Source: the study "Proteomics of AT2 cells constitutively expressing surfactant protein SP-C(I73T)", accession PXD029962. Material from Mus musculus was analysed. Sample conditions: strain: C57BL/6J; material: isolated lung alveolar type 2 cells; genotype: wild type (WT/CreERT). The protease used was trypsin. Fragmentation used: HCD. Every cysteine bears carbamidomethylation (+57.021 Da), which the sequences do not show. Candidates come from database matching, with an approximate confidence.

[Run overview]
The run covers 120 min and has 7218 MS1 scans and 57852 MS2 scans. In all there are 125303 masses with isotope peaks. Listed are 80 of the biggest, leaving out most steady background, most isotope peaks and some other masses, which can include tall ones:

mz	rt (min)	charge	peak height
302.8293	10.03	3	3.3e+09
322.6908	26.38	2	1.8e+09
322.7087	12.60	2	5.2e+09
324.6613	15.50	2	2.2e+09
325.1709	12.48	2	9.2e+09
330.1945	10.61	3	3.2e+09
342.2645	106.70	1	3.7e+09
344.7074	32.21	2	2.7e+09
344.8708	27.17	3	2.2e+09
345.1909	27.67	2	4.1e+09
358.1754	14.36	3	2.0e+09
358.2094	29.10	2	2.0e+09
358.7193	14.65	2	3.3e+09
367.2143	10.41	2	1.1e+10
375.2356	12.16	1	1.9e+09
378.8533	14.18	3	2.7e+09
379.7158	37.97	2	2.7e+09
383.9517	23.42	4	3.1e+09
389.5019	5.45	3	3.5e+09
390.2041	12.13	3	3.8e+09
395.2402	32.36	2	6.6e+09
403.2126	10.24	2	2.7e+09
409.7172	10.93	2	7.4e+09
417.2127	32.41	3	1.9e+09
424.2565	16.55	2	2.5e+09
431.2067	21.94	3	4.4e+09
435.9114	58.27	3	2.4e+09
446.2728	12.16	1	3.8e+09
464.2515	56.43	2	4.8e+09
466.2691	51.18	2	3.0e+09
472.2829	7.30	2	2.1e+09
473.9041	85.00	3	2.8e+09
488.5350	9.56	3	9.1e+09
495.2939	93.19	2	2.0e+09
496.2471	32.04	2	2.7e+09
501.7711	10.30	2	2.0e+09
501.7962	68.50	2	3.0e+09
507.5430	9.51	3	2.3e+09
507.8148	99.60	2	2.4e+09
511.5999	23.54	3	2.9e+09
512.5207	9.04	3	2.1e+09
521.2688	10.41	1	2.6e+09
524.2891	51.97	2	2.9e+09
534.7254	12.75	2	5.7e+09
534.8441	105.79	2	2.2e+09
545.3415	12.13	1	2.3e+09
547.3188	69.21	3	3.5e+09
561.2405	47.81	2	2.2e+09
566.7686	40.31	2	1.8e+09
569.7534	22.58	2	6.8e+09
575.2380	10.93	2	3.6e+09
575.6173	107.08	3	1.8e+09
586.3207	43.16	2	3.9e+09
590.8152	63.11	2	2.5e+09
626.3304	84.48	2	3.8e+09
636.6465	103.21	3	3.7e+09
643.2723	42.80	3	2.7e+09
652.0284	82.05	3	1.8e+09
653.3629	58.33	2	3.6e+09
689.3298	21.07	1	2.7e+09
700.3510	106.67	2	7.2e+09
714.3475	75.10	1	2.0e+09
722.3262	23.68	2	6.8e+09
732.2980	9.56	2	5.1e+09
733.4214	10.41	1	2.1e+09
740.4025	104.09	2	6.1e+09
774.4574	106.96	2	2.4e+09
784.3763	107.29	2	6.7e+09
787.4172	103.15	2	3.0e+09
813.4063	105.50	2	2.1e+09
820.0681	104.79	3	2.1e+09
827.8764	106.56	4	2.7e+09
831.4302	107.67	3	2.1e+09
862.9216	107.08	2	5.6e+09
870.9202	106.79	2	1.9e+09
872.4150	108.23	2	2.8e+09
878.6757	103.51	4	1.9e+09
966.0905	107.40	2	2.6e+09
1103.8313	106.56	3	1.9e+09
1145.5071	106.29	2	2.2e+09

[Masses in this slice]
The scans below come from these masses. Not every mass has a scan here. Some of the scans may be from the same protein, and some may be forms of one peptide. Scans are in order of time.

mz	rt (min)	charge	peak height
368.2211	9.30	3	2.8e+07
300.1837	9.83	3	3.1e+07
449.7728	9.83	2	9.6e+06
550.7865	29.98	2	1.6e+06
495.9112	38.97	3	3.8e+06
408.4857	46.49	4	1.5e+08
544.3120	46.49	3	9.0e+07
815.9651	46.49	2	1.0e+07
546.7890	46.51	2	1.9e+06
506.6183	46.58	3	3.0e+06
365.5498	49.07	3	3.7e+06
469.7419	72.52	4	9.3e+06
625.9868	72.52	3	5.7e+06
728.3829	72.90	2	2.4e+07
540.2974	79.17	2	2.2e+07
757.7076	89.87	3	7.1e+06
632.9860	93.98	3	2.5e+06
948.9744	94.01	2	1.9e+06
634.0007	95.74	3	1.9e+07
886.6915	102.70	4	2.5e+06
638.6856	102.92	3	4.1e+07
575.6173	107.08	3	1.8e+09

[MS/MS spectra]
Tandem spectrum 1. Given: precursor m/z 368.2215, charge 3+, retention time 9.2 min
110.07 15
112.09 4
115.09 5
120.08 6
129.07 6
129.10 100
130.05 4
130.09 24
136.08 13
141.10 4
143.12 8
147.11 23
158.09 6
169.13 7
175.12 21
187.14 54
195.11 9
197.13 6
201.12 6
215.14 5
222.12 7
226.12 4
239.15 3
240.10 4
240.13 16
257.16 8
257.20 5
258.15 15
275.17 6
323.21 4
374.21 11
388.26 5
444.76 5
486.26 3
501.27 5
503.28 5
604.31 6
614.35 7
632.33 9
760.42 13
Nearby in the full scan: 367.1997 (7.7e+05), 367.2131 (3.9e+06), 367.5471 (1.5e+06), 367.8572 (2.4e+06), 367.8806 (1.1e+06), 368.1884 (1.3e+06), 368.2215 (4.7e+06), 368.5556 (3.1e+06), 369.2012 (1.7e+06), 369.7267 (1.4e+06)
Likeliest peptide: TLKKEDIQK 0.99
Fragment ions: y1-H2O+ = 129.10; y1-NH3+ = 130.09; y1+ = 147.11; a2+ = 187.14; b2-H2O+ = 197.13; b2+ = 215.14; y2-H2O+ = 257.16; y2-NH3+ = 258.15; y2+ = 275.17; y3+ = 388.26; y7++ = 444.76; y4-NH3+ = 486.26; int(KKED) = 501.27; y4+ = 503.28; y5+ = 632.33; y6+ = 760.42

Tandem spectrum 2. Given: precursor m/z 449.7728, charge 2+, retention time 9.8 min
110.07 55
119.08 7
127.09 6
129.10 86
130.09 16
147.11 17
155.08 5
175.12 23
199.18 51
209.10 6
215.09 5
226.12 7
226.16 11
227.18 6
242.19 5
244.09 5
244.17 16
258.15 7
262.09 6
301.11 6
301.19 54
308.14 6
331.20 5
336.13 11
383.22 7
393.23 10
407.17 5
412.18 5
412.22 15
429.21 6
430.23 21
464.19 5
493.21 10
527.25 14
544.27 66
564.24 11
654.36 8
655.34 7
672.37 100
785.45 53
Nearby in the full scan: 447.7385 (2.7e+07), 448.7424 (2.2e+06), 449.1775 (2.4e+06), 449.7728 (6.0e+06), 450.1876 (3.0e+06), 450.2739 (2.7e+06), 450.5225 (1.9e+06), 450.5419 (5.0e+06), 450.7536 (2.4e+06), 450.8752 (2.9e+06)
Likeliest peptide: ILKNEGPK 0.99
Fragment ions: int(GP-CO) = 127.09; y1-H2O+ = 129.10; y1-NH3+ = 130.09; y1+ = 147.11; int(GP) = 155.08; a2+ = 199.18; b4-H2O++ = 226.16; b2+ = 227.18; int(LK) = 242.19; int(NE) = 244.09; y2+ = 244.17; int(NEG) = 301.11; y3+ = 301.19; y7++ = 393.23; y4-H2O+ = 412.22; int(KNEG) = 429.21; y4+ = 430.23; y5-NH3+ = 527.25; y5+ = 544.27; y6-H2O+ = 654.36; y6-NH3+ = 655.34; y6+ = 672.37; y7+ = 785.45

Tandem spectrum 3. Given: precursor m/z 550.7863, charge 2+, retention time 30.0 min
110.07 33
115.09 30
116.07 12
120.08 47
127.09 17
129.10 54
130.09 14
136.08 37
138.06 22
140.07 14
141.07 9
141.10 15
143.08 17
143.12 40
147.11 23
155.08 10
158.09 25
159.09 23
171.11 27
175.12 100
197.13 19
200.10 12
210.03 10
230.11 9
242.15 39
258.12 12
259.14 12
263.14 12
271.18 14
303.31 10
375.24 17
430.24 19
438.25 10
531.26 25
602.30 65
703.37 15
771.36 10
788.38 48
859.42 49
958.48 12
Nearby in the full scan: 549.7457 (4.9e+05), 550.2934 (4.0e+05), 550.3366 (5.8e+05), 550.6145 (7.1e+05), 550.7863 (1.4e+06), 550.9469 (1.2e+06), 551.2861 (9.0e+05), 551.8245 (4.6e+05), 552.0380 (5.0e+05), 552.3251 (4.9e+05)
Likeliest peptide: AAVAWANQNR 0.99
Fragment ions: a2+ = 115.09; b2+ = 143.08; int(AV-CO) = 143.12; y1-NH3+ = 158.09; imm. W = 159.09; int(AV) = 171.11; y1+ = 175.12; b3+ = 242.15; int(AW) = 258.12; y4+ = 531.26; y5+ = 602.30; y6-NH3+ = 771.36; y6+ = 788.38; y7+ = 859.42; y8+ = 958.48

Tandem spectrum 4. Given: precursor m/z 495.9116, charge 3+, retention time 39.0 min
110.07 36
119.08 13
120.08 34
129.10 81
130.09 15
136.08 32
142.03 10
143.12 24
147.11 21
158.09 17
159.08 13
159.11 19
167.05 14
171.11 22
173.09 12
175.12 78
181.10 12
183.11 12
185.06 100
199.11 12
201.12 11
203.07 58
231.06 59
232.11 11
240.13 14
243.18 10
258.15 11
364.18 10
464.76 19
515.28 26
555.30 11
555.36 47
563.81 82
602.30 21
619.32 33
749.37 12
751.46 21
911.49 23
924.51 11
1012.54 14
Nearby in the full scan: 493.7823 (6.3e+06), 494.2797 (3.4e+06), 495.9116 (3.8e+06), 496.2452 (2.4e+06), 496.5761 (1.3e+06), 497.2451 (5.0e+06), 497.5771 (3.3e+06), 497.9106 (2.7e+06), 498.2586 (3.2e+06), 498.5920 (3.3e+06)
Likeliest peptide: DDEPTCGRPLGIR 0.99
Fragment ions: int(LG-CO) = 143.12; y1-NH3+ = 158.09; int(LG) = 171.11; y1+ = 175.12; int(PT-H2O) = 181.10; int(PT) = 199.11; a2+ = 203.07; b2+ = 231.06; y8++ = 464.76; y9++ = 515.28; y10-NH3++ = 555.30; y5+ = 555.36; y10++ = 563.81; y11-H2O++ = 619.32; y7-NH3+ = 751.46; y8-NH3+ = 911.49; y9-NH3+ = 1012.54

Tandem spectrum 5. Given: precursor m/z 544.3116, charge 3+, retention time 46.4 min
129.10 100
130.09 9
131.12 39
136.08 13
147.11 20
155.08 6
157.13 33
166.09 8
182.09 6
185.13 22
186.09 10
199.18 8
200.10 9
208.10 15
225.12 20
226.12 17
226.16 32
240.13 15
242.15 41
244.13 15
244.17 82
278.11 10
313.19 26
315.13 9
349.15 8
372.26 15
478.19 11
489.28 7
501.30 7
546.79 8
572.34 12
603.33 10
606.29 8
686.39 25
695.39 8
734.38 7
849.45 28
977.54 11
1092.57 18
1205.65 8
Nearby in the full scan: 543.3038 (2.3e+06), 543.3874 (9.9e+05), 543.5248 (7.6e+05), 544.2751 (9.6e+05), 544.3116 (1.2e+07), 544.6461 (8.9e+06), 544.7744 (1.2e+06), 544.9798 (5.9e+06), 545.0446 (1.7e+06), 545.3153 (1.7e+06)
Likeliest peptide: IQALLDKYNAEKPK 0.99
Fragment ions: y1-H2O+ = 129.10; y1-NH3+ = 130.09; imm. Y = 136.08; y1+ = 147.11; int(AL-CO) = 157.13; int(AL) = 185.13; int(NA) = 186.09; int(QA) = 200.10; b2-NH3+ = 225.12; y2-H2O+ = 226.16; b2+ = 242.15; int(DK) = 244.13; y2+ = 244.17; int(YN) = 278.11; b3+ = 313.19; int(NAE) = 315.13; int(YNA) = 349.15; y3+ = 372.26; int(YNAE) = 478.19; y8++ = 489.28; y4+ = 501.30; y9++ = 546.79; y5+ = 572.34; y10++ = 603.33; y6+ = 686.39; y12++ = 695.39; y7+ = 849.45; y8+ = 977.54; y9+ = 1092.57; y10+ = 1205.65

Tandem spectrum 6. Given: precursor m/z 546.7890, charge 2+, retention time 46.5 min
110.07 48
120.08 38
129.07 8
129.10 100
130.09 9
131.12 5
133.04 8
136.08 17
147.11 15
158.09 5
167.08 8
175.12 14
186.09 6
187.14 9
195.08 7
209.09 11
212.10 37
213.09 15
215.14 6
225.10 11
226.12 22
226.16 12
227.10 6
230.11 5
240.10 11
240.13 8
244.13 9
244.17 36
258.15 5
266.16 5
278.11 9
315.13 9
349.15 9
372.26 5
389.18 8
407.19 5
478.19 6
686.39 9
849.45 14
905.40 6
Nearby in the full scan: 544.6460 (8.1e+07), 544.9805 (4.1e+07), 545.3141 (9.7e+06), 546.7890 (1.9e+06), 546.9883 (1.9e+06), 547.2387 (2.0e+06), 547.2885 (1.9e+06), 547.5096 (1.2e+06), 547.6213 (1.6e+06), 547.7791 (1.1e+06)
Compared with scan 5, the neutral mass is about 538.35 Da lighter. Shared peaks include that scan's y1+, y2+, y3+, y6+ and y7+.
Likeliest peptide: DKYNAEKPK 0.99
Fragment ions: y1-H2O+ = 129.10; y1-NH3+ = 130.09; imm. Y = 136.08; y1+ = 147.11; b2-H2O+ = 226.12; y2-H2O+ = 226.16; b2-NH3+ = 227.10; b2+ = 244.13; y2+ = 244.17; int(NAE) = 315.13; int(YNA) = 349.15; y3+ = 372.26; b3-H2O+ = 389.18; b3+ = 407.19; int(YNAE) = 478.19; y6+ = 686.39; y7+ = 849.45

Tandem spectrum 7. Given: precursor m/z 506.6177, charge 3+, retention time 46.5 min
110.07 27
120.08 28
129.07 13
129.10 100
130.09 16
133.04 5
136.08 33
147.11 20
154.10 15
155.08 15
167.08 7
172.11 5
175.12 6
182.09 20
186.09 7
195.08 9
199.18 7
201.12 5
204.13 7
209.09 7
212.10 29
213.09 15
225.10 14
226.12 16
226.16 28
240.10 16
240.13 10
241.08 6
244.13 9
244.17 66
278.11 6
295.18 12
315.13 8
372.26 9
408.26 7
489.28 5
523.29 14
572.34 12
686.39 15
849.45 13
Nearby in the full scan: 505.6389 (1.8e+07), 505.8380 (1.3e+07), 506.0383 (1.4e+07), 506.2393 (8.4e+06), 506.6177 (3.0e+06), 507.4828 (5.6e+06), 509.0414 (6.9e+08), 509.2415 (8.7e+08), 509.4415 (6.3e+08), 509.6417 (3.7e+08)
Compared with scan 5, this peptide measures about 113.08 Da lighter. Shared peaks include scan 5's y1+, y2+, y3+, y5+, y6+, y7+ and y8++.
Likeliest peptide: QALLDKYNAEKPK 0.99
Fragment ions: y1-H2O+ = 129.10; y1-NH3+ = 130.09; imm. Y = 136.08; y1+ = 147.11; a2+ = 172.11; b2-H2O+ = 182.09; y2-H2O+ = 226.16; y2+ = 244.17; b3-H2O+ = 295.18; int(NAE) = 315.13; y3+ = 372.26; b4-H2O+ = 408.26; y8++ = 489.28; b5-H2O+ = 523.29; y5+ = 572.34; y6+ = 686.39; y7+ = 849.45

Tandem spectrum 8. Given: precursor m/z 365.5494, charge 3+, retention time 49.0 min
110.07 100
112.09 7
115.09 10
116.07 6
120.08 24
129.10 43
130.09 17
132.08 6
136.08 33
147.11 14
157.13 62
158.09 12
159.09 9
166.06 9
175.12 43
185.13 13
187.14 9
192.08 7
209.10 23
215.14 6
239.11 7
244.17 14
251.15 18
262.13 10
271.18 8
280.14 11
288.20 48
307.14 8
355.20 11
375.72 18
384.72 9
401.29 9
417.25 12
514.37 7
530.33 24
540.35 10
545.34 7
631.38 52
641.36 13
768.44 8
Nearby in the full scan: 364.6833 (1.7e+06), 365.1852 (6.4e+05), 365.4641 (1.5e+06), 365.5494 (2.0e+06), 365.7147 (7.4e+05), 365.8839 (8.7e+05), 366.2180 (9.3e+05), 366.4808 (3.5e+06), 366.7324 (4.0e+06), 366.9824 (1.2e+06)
Likeliest peptide: ALAAHTLELR 0.99
Fragment ions: imm. H = 110.07; imm. R-NH3 = 112.09; a2+ = 157.13; y1-NH3+ = 158.09; y1+ = 175.12; b2+ = 185.13; int(TL-CO) = 187.14; int(AH) = 209.10; int(TL) = 215.14; int(HT) = 239.11; y2-NH3+ = 271.18; int(AAH) = 280.14; y2+ = 288.20; y6-H2O++ = 375.72; y6++ = 384.72; y3+ = 417.25; y4+ = 530.33; y5+ = 631.38; y6+ = 768.44

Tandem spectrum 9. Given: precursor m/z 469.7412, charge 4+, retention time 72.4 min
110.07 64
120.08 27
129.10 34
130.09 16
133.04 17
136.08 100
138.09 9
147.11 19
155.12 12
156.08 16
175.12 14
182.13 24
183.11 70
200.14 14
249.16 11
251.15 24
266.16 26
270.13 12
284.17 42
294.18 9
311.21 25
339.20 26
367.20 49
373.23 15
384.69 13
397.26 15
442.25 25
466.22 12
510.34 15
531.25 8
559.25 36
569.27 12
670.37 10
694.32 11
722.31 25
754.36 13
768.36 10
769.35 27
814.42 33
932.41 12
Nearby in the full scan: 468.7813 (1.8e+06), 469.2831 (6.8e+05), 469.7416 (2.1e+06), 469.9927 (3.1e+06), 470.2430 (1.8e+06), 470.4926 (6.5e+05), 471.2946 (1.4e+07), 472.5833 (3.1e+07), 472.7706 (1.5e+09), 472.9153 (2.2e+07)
Likeliest peptide: QVSDRAEYLGSCLLHK 0.90
Fragment ions: imm. H = 110.07; y1-H2O+ = 129.10; y1-NH3+ = 130.09; imm. C(cam) = 133.04; imm. Y = 136.08; y1+ = 147.11; a2+ = 200.14; int(LH) = 251.15; y2-H2O+ = 266.16; y2+ = 284.17; b7-H2O++ = 384.69; y3+ = 397.26; b8-H2O++ = 466.22; y4+ = 510.34; b5-NH3+ = 569.27; y5+ = 670.37; b7-H2O+ = 768.36; b7-NH3+ = 769.35; y7+ = 814.42; b8-NH3+ = 932.41

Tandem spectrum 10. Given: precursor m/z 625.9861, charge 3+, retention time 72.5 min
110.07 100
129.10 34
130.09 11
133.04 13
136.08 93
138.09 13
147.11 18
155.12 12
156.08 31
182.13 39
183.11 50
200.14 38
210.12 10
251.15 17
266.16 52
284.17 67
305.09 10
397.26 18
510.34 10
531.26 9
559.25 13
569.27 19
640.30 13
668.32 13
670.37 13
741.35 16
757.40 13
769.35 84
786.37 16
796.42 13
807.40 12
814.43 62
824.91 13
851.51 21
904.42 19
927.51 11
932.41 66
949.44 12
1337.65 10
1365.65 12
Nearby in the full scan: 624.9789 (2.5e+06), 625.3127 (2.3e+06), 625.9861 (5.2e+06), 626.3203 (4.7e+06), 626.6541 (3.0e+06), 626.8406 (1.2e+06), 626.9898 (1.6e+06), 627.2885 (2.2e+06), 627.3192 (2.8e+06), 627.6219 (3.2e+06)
The same neutral mass as scan 9, in a different charge state and at about the same time. Recurring here: scan 9's y1+, y2+, y3+, y4+, y5+ and y7+.
Likeliest peptide: QVSDRAEYLGSCLLHK 0.99
Fragment ions: imm. H = 110.07; y1-H2O+ = 129.10; y1-NH3+ = 130.09; imm. C(cam) = 133.04; imm. Y = 136.08; y1+ = 147.11; a2+ = 200.14; b2-H2O+ = 210.12; int(LH) = 251.15; y2-H2O+ = 266.16; y2+ = 284.17; int(GSC) = 305.09; y3+ = 397.26; y4+ = 510.34; b5-NH3+ = 569.27; b6-NH3+ = 640.30; y5+ = 670.37; y6+ = 757.40; b7-NH3+ = 769.35; b7+ = 786.37; y7-H2O+ = 796.42; y7+ = 814.43; y14++ = 824.91; y8+ = 927.51; b8-NH3+ = 932.41; b8+ = 949.44

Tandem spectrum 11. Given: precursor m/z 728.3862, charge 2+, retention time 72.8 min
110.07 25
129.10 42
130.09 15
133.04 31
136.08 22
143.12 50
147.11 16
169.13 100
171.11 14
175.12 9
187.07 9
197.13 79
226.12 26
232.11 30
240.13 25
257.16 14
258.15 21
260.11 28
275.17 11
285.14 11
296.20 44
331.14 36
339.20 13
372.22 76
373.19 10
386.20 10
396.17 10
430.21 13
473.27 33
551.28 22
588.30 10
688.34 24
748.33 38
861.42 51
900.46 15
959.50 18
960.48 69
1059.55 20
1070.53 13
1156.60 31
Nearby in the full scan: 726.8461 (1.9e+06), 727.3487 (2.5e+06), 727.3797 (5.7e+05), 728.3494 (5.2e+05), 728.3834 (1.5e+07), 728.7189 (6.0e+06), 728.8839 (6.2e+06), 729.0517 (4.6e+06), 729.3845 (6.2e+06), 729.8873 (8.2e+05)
Likeliest peptide: ADIPVVICDTPQK 0.90
Fragment ions: y1-H2O+ = 129.10; y1-NH3+ = 130.09; imm. C(cam) = 133.04; y1+ = 147.11; b2+ = 187.07; y2-H2O+ = 257.16; y2-NH3+ = 258.15; y2+ = 275.17; int(PVV) = 296.20; y3+ = 372.22; int(VIC) = 373.19; y4+ = 473.27; y5+ = 588.30; y6+ = 748.33; y7+ = 861.42; y8+ = 960.48; y9+ = 1059.55; y10+ = 1156.60

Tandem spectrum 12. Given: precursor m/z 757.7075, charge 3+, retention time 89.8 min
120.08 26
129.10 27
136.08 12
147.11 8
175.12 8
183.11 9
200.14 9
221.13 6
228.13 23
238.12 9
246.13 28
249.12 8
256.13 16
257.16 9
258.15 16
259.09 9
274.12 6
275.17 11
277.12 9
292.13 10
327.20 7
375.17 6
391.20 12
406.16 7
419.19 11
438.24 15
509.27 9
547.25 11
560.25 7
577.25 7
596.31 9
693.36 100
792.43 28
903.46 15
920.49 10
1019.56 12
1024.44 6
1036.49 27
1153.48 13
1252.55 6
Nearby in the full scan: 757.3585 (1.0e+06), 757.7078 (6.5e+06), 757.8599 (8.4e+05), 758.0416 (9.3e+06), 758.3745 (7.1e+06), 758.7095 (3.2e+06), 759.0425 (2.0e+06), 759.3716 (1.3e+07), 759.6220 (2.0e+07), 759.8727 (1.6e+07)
Likeliest peptide: MDKNASTFEEVVQVPSAYQK 0.99
Fragment ions: imm. F = 120.08; y1-H2O+ = 129.10; imm. Y = 136.08; y1+ = 147.11; int(VQ-CO) = 200.14; int(TF-CO) = 221.13; int(VQ) = 228.13; int(PSA-H2O) = 238.12; int(TF) = 249.12; int(PSA) = 256.13; y2-H2O+ = 257.16; y2-NH3+ = 258.15; int(EE) = 259.09; y2+ = 275.17; int(FE) = 277.12; int(YQ) = 292.13; int(VVQ) = 327.20; b3+ = 375.17; int(FEE) = 406.16; int(PSAY) = 419.19; y3+ = 438.24; y4+ = 509.27; int(PSAYQ) = 547.25; b5+ = 560.25; b10++ = 577.25; y5+ = 596.31; y6+ = 693.36; y7+ = 792.43; y8-NH3+ = 903.46; y8+ = 920.49; y9+ = 1019.56; b9+ = 1024.44; b10+ = 1153.48; b11+ = 1252.55

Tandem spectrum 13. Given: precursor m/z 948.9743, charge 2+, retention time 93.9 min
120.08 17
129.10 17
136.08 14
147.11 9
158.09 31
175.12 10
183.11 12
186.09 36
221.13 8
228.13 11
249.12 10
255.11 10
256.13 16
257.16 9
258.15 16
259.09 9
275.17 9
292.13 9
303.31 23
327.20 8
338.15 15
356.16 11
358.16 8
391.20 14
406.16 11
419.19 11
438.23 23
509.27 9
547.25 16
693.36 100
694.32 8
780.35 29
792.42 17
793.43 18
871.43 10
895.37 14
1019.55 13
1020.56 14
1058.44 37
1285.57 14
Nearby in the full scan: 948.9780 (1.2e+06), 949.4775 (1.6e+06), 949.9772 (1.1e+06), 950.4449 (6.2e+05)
Relative to scan 12, this peptide measures about 374.17 Da lighter. Recurring here: scan 12's y1+, y2+, y3+, y4+, y6+, y7+ and y9+. Shifted by that mass: that scan's b5+ to 186.09 (b2+ here).
Likeliest peptide: NASTFEEVVQVPSAYQK 0.99
Fragment ions: imm. F = 120.08; y1-H2O+ = 129.10; imm. Y = 136.08; y1+ = 147.11; a2+ = 158.09; b2+ = 186.09; int(TF-CO) = 221.13; int(VQ) = 228.13; int(TF) = 249.12; b3-H2O+ = 255.11; int(PSA) = 256.13; y2-H2O+ = 257.16; y2-NH3+ = 258.15; int(EE) = 259.09; y2+ = 275.17; int(YQ) = 292.13; int(VVQ) = 327.20; b4-H2O+ = 356.16; int(EEV) = 358.16; int(FEE) = 406.16; int(PSAY) = 419.19; y3+ = 438.23; y4+ = 509.27; int(PSAYQ) = 547.25; y6+ = 693.36; y7+ = 792.42; y9+ = 1019.55; y9+ isotope = 1020.56

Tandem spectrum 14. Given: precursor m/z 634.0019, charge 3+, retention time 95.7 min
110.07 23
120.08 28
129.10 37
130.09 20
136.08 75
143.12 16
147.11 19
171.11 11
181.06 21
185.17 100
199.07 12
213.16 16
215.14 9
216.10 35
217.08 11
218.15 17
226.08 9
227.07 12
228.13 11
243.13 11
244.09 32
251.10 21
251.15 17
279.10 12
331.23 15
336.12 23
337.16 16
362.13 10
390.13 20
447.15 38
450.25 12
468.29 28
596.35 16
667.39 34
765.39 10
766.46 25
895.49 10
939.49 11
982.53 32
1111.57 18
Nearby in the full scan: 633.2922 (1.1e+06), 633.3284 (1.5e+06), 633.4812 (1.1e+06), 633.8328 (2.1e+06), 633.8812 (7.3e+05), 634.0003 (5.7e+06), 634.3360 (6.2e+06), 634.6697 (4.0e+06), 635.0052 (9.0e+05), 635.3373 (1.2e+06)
Likeliest peptide: LVQDYGLESEVAQHLAK 0.99
Fragment ions: imm. H = 110.07; y1-H2O+ = 129.10; y1-NH3+ = 130.09; imm. Y = 136.08; int(GL-CO) = 143.12; y1+ = 147.11; int(GL) = 171.11; a2+ = 185.17; int(ES-H2O) = 199.07; b2+ = 213.16; int(LE-CO) = 215.14; int(QD-CO) = 216.10; int(ES) = 217.08; y2+ = 218.15; int(VQ) = 228.13; int(LE) = 243.13; int(QD) = 244.09; int(DY-CO) = 251.10; int(HL) = 251.15; int(DY) = 279.10; y3+ = 331.23; int(DYG) = 336.12; int(AQH) = 337.16; int(AQHL) = 450.25; y4+ = 468.29; y5+ = 596.35; y6+ = 667.39; y7+ = 766.46; y8+ = 895.49; y9+ = 982.53; y10+ = 1111.57

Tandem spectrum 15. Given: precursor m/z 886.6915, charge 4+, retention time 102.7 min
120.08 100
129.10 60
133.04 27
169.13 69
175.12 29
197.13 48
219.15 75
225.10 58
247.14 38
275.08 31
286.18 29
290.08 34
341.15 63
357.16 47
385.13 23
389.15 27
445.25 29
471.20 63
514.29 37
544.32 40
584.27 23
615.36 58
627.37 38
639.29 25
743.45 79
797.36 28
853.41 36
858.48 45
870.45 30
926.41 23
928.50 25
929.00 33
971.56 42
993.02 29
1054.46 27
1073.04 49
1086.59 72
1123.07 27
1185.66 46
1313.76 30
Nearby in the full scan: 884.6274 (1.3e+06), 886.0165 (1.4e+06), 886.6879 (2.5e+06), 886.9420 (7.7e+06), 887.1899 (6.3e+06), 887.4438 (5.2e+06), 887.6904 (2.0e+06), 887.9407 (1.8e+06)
Likeliest peptide: VFPVCNPATGEQVCEVQEADKVDIDKAVQAAR 0.90
Fragment ions: imm. F = 120.08; imm. C(cam) = 133.04; int(PV-CO) = 169.13; y1+ = 175.12; int(PV) = 197.13; a2+ = 219.15; b2+ = 247.14; int(CN) = 275.08; int(CE) = 290.08; int(PVC) = 357.16; int(VCE) = 389.15; y4+ = 445.25; int(PVCN) = 471.20; y5+ = 544.32; int(PATGEQ) = 584.27; y6+ = 615.36; int(PVCNPA) = 639.29; y7+ = 743.45; b7-NH3+ = 797.36; y8+ = 858.48; y16-NH3++ = 870.45; y17++ = 928.50; y17++ isotope = 929.00; y9+ = 971.56; y18++ = 993.02; y19++ = 1073.04; y10+ = 1086.59; y11+ = 1185.66; y12+ = 1313.76

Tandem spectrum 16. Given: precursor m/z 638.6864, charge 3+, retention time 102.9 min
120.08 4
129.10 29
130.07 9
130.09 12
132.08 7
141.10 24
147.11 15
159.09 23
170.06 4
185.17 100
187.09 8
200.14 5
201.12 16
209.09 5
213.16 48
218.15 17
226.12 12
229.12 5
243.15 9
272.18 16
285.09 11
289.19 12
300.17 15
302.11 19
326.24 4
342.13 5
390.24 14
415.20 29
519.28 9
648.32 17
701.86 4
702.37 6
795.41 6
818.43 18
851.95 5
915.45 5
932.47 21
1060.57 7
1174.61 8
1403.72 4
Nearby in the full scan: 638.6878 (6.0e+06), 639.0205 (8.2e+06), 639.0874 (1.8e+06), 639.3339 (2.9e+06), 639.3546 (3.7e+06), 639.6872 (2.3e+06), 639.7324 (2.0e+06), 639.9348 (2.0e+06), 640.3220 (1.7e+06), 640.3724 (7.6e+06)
Likeliest peptide: LVLWDINKNGIEETAAK 0.99
Fragment ions: y1-H2O+ = 129.10; y1-NH3+ = 130.09; y1+ = 147.11; imm. W = 159.09; a2+ = 185.17; y2-H2O+ = 200.14; y2-NH3+ = 201.12; b2+ = 213.16; y2+ = 218.15; int(DI) = 229.12; int(NK) = 243.15; int(LW-CO) = 272.18; y3+ = 289.19; int(LW) = 300.17; int(WD) = 302.11; b3+ = 326.24; y4+ = 390.24; int(LWD) = 415.20; y5+ = 519.28; y6+ = 648.32; y13++ = 701.86; y13++ isotope = 702.37; y8+ = 818.43; y9-NH3+ = 915.45; y9+ = 932.47; y10+ = 1060.57; y11+ = 1174.61

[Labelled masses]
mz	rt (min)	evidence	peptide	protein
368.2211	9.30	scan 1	TLKKEDIQK	Xrcc5
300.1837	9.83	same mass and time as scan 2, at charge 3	ILKNEGPK	Slc25a1
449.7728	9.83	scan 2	ILKNEGPK	Slc25a1
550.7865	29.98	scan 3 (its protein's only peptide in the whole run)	AAVAWANQNR	Edc3 (rests on one peptide)
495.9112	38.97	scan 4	DDEPTCGRPLGIR	Apmap
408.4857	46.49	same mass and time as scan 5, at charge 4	IQALLDKYNAEKPK	Cat
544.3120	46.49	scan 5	IQALLDKYNAEKPK	Cat
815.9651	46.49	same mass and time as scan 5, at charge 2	IQALLDKYNAEKPK	Cat
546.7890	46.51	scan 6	DKYNAEKPK	Cat
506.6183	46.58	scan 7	QALLDKYNAEKPK	Cat
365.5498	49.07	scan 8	ALAAHTLELR	Ccdc187
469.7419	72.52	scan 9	QVSDRAEYLGSCLLHK	Acsl5
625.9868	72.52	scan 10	QVSDRAEYLGSCLLHK	Acsl5
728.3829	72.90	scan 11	ADIPVVICDTPQK	Acsl5
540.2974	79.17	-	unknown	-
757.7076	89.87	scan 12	MDKNASTFEEVVQVPSAYQK	Cttn
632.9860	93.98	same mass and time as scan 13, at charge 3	NASTFEEVVQVPSAYQK	Cttn
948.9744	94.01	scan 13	NASTFEEVVQVPSAYQK	Cttn
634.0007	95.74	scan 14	LVQDYGLESEVAQHLAK	Gpd2
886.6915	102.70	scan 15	VFPVCNPATGEQVCEVQEADKVDIDKAVQAAR	Aldh1a2
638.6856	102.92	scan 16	LVLWDINKNGIEETAAK	Hsd17b11
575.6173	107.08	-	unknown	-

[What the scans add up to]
- Scans 5, 6 and 7: 3 peptides of Catalase (Cat, P24270). These scans cover residues 493-506 of its 527 residues.
- Scans 9, 10 and 11: 2 peptides of Long-chain-fatty-acid--CoA ligase 5 (Acsl5, Q8JZR0). These scans cover residues 110-125 and 178-190 of its 683 residues.
- Scans 12 and 13: 2 peptides of Src substrate cortactin (Cttn, Q60598). These scans cover residues 317-336 of its 546 residues.